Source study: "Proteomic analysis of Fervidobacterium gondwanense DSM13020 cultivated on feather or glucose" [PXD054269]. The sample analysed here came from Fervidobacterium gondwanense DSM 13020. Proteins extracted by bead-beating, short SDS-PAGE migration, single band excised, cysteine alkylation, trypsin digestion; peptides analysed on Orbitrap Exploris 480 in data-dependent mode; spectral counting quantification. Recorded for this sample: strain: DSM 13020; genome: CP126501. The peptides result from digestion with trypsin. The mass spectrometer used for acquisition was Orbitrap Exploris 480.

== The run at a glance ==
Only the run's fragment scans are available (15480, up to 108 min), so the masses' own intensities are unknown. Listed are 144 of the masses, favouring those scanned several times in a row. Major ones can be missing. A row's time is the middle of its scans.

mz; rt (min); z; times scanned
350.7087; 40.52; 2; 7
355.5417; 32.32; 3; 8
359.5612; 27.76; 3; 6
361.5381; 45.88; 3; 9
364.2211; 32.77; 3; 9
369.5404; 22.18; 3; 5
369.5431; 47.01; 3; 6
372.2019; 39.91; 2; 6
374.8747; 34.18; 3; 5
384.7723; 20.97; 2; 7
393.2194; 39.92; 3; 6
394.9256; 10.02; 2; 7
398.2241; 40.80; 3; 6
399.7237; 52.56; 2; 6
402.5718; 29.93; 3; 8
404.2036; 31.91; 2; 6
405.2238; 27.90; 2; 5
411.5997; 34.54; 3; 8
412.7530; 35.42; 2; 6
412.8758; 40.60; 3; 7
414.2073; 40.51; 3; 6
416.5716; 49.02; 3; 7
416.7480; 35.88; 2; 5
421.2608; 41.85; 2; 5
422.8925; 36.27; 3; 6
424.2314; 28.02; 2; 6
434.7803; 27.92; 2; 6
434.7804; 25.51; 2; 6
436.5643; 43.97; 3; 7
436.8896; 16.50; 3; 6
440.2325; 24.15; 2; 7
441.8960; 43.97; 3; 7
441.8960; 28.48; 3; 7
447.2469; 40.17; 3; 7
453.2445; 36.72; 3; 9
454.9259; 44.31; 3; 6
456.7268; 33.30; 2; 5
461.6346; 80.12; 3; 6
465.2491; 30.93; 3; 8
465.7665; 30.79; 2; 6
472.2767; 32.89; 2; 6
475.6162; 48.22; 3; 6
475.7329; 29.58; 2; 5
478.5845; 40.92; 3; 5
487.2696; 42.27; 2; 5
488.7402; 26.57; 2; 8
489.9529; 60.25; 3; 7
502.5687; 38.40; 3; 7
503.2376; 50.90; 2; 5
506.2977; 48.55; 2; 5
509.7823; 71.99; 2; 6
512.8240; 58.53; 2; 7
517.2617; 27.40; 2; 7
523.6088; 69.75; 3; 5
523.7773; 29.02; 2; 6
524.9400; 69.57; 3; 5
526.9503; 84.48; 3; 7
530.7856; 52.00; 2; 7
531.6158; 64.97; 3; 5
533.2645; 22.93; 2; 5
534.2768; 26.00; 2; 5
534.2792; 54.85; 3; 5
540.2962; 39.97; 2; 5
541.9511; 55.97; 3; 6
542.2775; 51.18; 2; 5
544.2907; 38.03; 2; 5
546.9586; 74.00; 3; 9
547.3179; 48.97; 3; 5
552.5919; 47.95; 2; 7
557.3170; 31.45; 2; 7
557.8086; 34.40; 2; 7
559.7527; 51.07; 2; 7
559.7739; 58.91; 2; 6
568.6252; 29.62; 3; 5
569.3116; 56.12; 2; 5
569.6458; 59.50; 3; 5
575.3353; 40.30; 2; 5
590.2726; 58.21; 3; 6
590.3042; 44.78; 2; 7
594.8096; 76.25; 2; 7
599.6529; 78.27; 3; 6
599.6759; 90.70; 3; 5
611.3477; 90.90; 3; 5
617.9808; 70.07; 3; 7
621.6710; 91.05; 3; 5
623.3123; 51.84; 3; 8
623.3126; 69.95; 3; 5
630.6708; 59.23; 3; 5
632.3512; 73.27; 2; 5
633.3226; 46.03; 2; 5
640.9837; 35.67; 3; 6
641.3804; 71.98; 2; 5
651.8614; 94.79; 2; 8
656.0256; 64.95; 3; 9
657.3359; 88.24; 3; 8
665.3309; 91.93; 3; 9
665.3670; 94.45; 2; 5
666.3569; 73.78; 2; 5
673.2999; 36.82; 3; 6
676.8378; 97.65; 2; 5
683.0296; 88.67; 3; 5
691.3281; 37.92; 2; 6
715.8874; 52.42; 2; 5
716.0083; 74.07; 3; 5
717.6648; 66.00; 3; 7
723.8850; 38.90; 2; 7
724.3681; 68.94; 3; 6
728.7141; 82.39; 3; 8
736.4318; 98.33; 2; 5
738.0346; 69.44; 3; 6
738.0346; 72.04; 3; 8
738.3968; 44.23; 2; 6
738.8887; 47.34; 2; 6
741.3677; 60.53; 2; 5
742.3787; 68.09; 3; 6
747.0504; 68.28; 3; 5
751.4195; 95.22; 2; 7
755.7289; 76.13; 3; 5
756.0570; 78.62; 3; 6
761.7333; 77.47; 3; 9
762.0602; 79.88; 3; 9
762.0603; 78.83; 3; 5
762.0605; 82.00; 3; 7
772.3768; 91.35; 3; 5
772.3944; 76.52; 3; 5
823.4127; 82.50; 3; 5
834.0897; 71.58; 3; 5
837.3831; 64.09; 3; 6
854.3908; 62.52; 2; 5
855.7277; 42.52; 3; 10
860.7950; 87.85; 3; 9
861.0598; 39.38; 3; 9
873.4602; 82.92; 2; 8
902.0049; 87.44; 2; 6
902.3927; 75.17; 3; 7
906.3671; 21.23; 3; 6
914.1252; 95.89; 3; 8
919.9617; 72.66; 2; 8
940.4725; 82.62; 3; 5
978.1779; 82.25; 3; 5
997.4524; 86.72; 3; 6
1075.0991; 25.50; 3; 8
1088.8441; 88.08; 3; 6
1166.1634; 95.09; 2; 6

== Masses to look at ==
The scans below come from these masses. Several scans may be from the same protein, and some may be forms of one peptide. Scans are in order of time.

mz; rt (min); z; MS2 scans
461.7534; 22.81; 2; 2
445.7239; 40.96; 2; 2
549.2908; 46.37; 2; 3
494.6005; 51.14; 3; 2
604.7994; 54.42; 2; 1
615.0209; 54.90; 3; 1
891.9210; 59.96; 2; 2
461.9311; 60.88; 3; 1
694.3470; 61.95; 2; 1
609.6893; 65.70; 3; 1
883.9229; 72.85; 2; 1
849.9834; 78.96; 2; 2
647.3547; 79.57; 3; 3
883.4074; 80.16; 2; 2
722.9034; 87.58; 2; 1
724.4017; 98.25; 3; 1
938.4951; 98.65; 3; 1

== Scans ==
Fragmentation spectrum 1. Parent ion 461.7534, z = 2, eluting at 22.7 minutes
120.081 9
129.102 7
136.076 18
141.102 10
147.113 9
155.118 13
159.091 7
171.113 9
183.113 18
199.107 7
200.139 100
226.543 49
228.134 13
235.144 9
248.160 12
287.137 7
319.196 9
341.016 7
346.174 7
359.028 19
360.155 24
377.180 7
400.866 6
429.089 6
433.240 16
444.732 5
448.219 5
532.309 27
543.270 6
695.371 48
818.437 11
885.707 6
Suggested sequence: NIYVNATK, probability 0.99
Explained peaks: 147.113 -> y1, 248.160 -> y2, 319.196 -> y3, 433.240 -> y4, 532.309 -> y5, 695.371 -> y6, 228.134 -> b2, 129.102 -> y1-H2O, 200.139 -> a2, 287.137 -> int NAT, 377.180 -> int YVN, 448.219 -> int YVNA, 136.076 -> imm(Y)

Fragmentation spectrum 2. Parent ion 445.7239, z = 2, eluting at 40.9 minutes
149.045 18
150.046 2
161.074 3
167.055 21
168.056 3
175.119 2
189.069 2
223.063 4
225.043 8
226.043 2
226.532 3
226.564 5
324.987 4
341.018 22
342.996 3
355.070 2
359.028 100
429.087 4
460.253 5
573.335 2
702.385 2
Suggested sequence: GMEIGIDR, probability 0.90
Explained peaks: 175.119 -> y1, 460.253 -> y4, 573.335 -> y5, 702.385 -> y6, 189.069 -> b2, 161.074 -> a2

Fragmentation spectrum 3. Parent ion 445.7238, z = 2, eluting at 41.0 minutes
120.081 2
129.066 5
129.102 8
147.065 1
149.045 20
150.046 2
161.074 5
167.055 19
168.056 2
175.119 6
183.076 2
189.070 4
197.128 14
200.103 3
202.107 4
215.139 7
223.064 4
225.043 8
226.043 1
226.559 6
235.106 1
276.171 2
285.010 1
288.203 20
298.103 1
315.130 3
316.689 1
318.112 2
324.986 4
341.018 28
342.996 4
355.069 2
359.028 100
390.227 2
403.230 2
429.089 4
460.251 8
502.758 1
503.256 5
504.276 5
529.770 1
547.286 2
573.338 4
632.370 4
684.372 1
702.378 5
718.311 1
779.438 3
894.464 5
The same precursor as scan 2 and at about the same time. Shared peaks include that scan's b2, y1, y4, y5 and y6.
Suggested sequence: GMEIGIDR, probability 0.90
Explained peaks: 175.119 -> y1, 403.230 -> y3, 460.251 -> y4, 573.338 -> y5, 702.378 -> y6, 189.070 -> b2, 318.112 -> b3, 684.372 -> y6-H2O, 161.074 -> a2
Likely co-fragmented peptide: EIAQDFKTDLR [z=3] - 288.203 -> y2, 504.276 -> y4, 632.370 -> y5, 779.438 -> y6, 894.464 -> y7

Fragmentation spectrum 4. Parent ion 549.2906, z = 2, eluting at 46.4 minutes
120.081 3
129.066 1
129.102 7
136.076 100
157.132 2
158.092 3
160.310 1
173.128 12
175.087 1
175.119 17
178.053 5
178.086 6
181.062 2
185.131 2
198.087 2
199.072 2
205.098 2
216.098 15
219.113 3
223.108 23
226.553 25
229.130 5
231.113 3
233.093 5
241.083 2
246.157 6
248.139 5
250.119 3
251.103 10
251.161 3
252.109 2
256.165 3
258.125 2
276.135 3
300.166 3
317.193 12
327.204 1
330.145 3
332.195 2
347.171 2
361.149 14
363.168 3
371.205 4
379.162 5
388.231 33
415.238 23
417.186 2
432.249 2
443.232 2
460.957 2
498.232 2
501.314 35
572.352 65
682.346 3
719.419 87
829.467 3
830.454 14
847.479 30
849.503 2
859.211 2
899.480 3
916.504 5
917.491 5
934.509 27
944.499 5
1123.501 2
Suggested sequence: YSQFALAAAR, probability 0.99
Explained peaks: 175.119 -> y1, 246.157 -> y2, 317.193 -> y3, 388.231 -> y4, 501.314 -> y5, 251.161 -> y5²⁺, 572.352 -> y6, 719.419 -> y7, 847.479 -> y8, 934.509 -> y9, 251.103 -> b2, 379.162 -> b3, 158.092 -> y1-NH3, 229.130 -> y2-NH3, 300.166 -> y3-NH3, 371.205 -> y4-NH3, 830.454 -> y8-NH3, 916.504 -> y9-H2O, 917.491 -> y9-NH3, 233.093 -> b2-H2O, 361.149 -> b3-H2O, 223.108 -> a2, 198.087 -> int SQ-H2O, 216.098 -> int SQ, 219.113 -> int FA, 248.139 -> int QF-CO, 256.165 -> int ALA, 276.135 -> int QF, 327.204 -> int ALAA, 332.195 -> int FAL, 347.171 -> int QFA, 363.168 -> int SQF, 120.081 -> imm(F), 136.076 -> imm(Y)

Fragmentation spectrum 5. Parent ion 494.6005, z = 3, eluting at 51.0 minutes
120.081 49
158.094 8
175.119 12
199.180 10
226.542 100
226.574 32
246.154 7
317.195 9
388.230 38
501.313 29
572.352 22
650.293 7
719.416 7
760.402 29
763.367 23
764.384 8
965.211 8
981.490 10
Against scan 4, the neutral mass is about 384.21 Da heavier. Shared peaks include scan 4's y1, y2, y3, y4, y5, y6 and y7. Moved by the same mass: that scan's b3 to 763.367 (b6 here).
Suggested sequence: LDRYSQFALAAAR, probability 0.99
Explained peaks: 175.119 -> y1, 246.154 -> y2, 317.195 -> y3, 388.230 -> y4, 501.313 -> y5, 572.352 -> y6, 719.416 -> y7, 763.367 -> b6, 981.490 -> b8, 158.094 -> y1-NH3, 120.081 -> imm(F)

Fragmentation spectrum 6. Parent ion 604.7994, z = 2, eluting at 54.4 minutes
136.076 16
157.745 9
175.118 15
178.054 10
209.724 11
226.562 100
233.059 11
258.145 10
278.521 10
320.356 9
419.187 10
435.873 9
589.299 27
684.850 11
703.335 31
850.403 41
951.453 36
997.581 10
Suggested sequence: SGLTFNGIEDR, probability 0.99
Explained peaks: 175.118 -> y1, 419.187 -> y3, 589.299 -> y5, 703.335 -> y6, 850.403 -> y7, 951.453 -> y8, 258.145 -> b3

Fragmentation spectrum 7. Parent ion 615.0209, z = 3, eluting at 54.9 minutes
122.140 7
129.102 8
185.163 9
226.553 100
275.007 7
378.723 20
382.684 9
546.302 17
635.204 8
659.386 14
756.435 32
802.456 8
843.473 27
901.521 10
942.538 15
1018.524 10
Suggested sequence: KVVITGM(ox)GVVSPLGNSIR, probability 0.90
Explained peaks: 546.302 -> y5, 659.386 -> y6, 756.435 -> y7, 378.723 -> y7²⁺, 843.473 -> y8, 942.538 -> y9, 802.456 -> b8, 901.521 -> b9

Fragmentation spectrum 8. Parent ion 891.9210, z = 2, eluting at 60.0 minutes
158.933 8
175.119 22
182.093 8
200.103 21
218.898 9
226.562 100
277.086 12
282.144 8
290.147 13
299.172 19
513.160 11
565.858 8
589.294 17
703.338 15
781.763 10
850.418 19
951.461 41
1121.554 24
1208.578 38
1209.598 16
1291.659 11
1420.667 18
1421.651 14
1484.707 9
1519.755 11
Relative to scan 6, the neutral mass is about 574.24 Da heavier. Shared peaks include that scan's y1, y5, y6, y7 and y8.
Suggested sequence: QAVEM(ox)SGLTFNGIEDR, probability 0.99
Explained peaks: 175.119 -> y1, 290.147 -> y2, 589.294 -> y5, 703.338 -> y6, 850.418 -> y7, 951.461 -> y8, 1121.554 -> y10, 1208.578 -> y11, 200.103 -> b2, 299.172 -> b3, 1420.667 -> y13-CH4SO, 182.093 -> b2-H2O, 282.144 -> b3-NH3, 277.086 -> int EM(ox)

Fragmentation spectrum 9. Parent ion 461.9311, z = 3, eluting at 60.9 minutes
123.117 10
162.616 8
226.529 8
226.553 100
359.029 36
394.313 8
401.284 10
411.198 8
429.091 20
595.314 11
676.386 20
Suggested sequence: SVHSIAIGSMLIR, probability 0.90
Explained peaks: 401.284 -> y3, 676.386 -> y6, 411.198 -> b4, 595.314 -> b6

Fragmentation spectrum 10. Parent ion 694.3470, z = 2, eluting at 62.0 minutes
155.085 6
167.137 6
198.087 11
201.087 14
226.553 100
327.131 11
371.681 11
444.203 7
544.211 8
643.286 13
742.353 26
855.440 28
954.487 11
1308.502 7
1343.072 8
Suggested sequence: HGYADVVLVGGTEA, probability 0.90
Explained peaks: 544.211 -> b5, 643.286 -> b6, 742.353 -> b7, 371.681 -> b7²⁺, 855.440 -> b8, 201.087 -> y2-H2O

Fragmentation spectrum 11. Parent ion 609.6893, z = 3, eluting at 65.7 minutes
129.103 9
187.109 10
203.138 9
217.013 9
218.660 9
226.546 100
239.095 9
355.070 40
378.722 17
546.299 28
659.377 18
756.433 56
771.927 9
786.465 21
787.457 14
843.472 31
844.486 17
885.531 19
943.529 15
Compared with scan 7, this peptide measures about 15.99 Da lighter. Recurring here: that scan's y5, y6, y7, y7²⁺ and y8. Moved by the same mass: scan 7's b8 to 786.465, b9 to 885.531.
Suggested sequence: KVVITGMGVVSPLGNSIR, probability 0.90
Explained peaks: 546.299 -> y5, 659.377 -> y6, 756.433 -> y7, 378.722 -> y7²⁺, 843.472 -> y8, 786.465 -> b8, 885.531 -> b9, 187.109 -> int VS

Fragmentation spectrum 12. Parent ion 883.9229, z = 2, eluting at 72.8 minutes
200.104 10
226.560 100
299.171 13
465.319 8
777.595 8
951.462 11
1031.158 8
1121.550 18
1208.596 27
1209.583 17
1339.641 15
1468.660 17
Relative to scan 8, this peptide measures about 16.00 Da lighter. Recurring here: scan 8's b2, b3, y8, y10 and y11.
Suggested sequence: QAVEMSGLTFNGIEDR, probability 0.90
Explained peaks: 951.462 -> y8, 1121.550 -> y10, 1208.596 -> y11, 1339.641 -> y12, 1468.660 -> y13, 200.104 -> b2, 299.171 -> b3

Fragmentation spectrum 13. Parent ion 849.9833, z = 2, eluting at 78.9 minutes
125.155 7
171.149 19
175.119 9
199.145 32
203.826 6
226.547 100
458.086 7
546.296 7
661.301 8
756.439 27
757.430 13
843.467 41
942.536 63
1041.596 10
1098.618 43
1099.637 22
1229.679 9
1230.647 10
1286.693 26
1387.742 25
Compared with scan 11, the neutral mass is about 128.09 Da lighter. Shared peaks include scan 11's y5, y7 and y8. Moved by the same mass: that scan's b9 to 757.430 (b8 here).
Suggested sequence: VVITGMGVVSPLGNSIR, probability 0.99
Explained peaks: 175.119 -> y1, 546.296 -> y5, 756.439 -> y7, 843.467 -> y8, 942.536 -> y9, 1041.596 -> y10, 1098.618 -> y11, 1229.679 -> y12, 1286.693 -> y13, 1387.742 -> y14, 199.145 -> b2, 757.430 -> b8, 171.149 -> a2

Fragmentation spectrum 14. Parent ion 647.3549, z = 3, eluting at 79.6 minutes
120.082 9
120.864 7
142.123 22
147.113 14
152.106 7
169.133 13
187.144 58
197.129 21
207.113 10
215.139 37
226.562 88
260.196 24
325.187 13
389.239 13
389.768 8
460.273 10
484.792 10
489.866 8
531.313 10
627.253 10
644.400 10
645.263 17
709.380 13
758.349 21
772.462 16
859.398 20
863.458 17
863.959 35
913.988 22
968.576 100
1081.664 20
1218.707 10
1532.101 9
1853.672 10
Suggested sequence: ITSFDASHLPVQIAAEIK, probability 0.99
Explained peaks: 147.113 -> y1, 260.196 -> y2, 389.239 -> y3, 460.273 -> y4, 531.313 -> y5, 644.400 -> y6, 772.462 -> y7, 968.576 -> y9, 484.792 -> y9²⁺, 1081.664 -> y10, 1218.707 -> y11, 863.458 -> y16²⁺, 913.988 -> y17²⁺, 215.139 -> b2, 859.398 -> b8, 197.129 -> b2-H2O, 187.144 -> a2, 325.187 -> int PVQ, 120.082 -> imm(F), 863.959 -> y16²⁺+i

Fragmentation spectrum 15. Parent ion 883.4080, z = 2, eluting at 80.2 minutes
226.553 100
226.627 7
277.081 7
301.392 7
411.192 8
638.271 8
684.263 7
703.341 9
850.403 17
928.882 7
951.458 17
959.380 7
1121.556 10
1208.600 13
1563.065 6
Against scan 8, the neutral mass is about 17.03 Da lighter. Shared peaks include that scan's y6, y7, y8, y10 and y11.
Suggested sequence: (pyro)-QAVEM(ox)SGLTFNGIEDR, probability 0.90
Explained peaks: 703.341 -> y6, 850.403 -> y7, 951.458 -> y8, 1121.556 -> y10, 1208.600 -> y11, 411.192 -> b4, 684.263 -> b7-H2O

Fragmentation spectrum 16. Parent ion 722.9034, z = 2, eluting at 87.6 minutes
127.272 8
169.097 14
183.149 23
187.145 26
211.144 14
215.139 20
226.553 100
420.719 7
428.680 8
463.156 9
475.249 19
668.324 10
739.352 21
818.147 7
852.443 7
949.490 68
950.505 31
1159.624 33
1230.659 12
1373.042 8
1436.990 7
Suggested sequence: TIAPLPIAGFASMR, probability 0.90
Explained peaks: 668.324 -> y6, 739.352 -> y7, 852.443 -> y8, 949.490 -> y9, 475.249 -> y9²⁺, 1159.624 -> y11, 1230.659 -> y12, 215.139 -> b2, 187.145 -> a2, 169.097 -> int AP, 183.149 -> int PL-CO, 211.144 -> int PL

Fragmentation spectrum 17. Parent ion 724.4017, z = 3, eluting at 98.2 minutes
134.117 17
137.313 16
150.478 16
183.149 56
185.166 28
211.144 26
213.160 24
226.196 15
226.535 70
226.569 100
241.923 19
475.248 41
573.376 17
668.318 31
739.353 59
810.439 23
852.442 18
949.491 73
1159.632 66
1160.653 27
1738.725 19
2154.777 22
Relative to scan 16, this peptide measures about 726.39 Da heavier. Recurring here: that scan's y6, y7, y8, y9, y9²⁺ and y11.
Suggested sequence: VLVGGTEATIAPLPIAGFASMR, probability 0.90
Explained peaks: 668.318 -> y6, 739.353 -> y7, 852.442 -> y8, 949.491 -> y9, 475.248 -> y9²⁺, 1159.632 -> y11, 213.160 -> b2, 810.439 -> b9-H2O, 185.166 -> a2, 183.149 -> int PL-CO, 211.144 -> int PL

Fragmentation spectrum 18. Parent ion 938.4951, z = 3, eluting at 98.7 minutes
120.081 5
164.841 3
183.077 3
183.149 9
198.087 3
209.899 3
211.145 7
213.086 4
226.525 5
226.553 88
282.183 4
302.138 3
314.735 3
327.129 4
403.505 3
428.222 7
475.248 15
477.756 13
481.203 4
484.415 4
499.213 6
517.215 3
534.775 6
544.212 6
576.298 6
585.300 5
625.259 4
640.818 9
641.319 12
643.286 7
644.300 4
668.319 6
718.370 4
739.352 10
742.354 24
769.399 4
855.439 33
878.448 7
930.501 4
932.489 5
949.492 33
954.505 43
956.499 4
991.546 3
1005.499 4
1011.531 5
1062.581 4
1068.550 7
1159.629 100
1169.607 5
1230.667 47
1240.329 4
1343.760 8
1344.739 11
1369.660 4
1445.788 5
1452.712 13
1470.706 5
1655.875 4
Compared with scan 17, this peptide measures about 642.28 Da heavier. The peaks in common include that scan's y6, y7, y9, y9²⁺ and y11. Moved by the same mass: scan 17's b2 to 855.439 (b8 here).
Suggested sequence: HGYADVVLVGGTEATIAPLPIAGFASMR, probability 0.99
Explained peaks: 668.319 -> y6, 739.352 -> y7, 949.492 -> y9, 475.248 -> y9²⁺, 1062.581 -> y10, 1159.629 -> y11, 1230.667 -> y12, 1343.760 -> y13, 930.501 -> y19²⁺, 544.212 -> b5, 643.286 -> b6, 742.354 -> b7, 855.439 -> b8, 428.222 -> b8²⁺, 954.505 -> b9, 477.756 -> b9²⁺, 1011.531 -> b10, 1068.550 -> b11, 534.775 -> b11²⁺, 1169.607 -> b12, 585.300 -> b12²⁺, 1369.660 -> b14, 1470.706 -> b15, 576.298 -> b12-H2O²⁺, 640.818 -> b13-H2O²⁺, 1452.712 -> b15-H2O, 932.489 -> precursor-H2O³⁺, 183.149 -> int PL-CO, 211.145 -> int PL, 282.183 -> int IAP, 302.138 -> int TEA, 120.081 -> imm(F), 641.319 -> b13-H2O²⁺+i

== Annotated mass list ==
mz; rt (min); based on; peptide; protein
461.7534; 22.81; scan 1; NIYVNATK; 3-oxoacyl-[acyl-carrier-protein] synthase 2 (A0A1M7S6Z7)
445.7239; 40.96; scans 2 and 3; GMEIGIDR; 3-oxoacyl-[acyl-carrier-protein] synthase 2 (A0A1M7S6Z7)
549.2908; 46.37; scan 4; YSQFALAAAR; 3-oxoacyl-[acyl-carrier-protein] synthase 2 (A0A1M7S6Z7)
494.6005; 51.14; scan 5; LDRYSQFALAAAR; 3-oxoacyl-[acyl-carrier-protein] synthase 2 (A0A1M7S6Z7)
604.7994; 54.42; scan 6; SGLTFNGIEDR; 3-oxoacyl-[acyl-carrier-protein] synthase 2 (A0A1M7S6Z7)
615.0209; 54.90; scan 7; KVVITGM(ox)GVVSPLGNSIR; 3-oxoacyl-[acyl-carrier-protein] synthase 2 (A0A1M7S6Z7)
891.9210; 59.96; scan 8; QAVEM(ox)SGLTFNGIEDR; 3-oxoacyl-[acyl-carrier-protein] synthase 2 (A0A1M7S6Z7)
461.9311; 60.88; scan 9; SVHSIAIGSMLIR; 3-oxoacyl-[acyl-carrier-protein] synthase 2 (A0A1M7S6Z7)
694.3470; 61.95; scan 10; HGYADVVLVGGTEA; 3-oxoacyl-[acyl-carrier-protein] synthase 2 (A0A1M7S6Z7)
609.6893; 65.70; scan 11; KVVITGMGVVSPLGNSIR; 3-oxoacyl-[acyl-carrier-protein] synthase 2 (A0A1M7S6Z7)
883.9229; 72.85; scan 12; QAVEMSGLTFNGIEDR; 3-oxoacyl-[acyl-carrier-protein] synthase 2 (A0A1M7S6Z7)
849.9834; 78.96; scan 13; VVITGMGVVSPLGNSIR; 3-oxoacyl-[acyl-carrier-protein] synthase 2 (A0A1M7S6Z7)
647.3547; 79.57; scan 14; ITSFDASHLPVQIAAEIK; 3-oxoacyl-[acyl-carrier-protein] synthase 2 (A0A1M7S6Z7)
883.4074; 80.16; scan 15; (pyro)-QAVEM(ox)SGLTFNGIEDR; 3-oxoacyl-[acyl-carrier-protein] synthase 2 (A0A1M7S6Z7)
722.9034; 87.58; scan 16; TIAPLPIAGFASMR; 3-oxoacyl-[acyl-carrier-protein] synthase 2 (A0A1M7S6Z7)
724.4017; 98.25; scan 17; VLVGGTEATIAPLPIAGFASMR; 3-oxoacyl-[acyl-carrier-protein] synthase 2 (A0A1M7S6Z7)
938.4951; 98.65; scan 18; HGYADVVLVGGTEATIAPLPIAGFASMR; 3-oxoacyl-[acyl-carrier-protein] synthase 2 (A0A1M7S6Z7)

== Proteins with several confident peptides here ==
- Scans 1, 2, 3, 4, 5, 6, 7, 8, 9, 10, 11, 12, 13, 14, 15, 16, 17 and 18: 14 peptides of 3-oxoacyl-[acyl-carrier-protein] synthase 2 (SAMN02745226_00606, A0A1M7S6Z7). These scans cover residues 3-20, 28-53, 69-97, 164-204 and 326-333 of its 409 residues.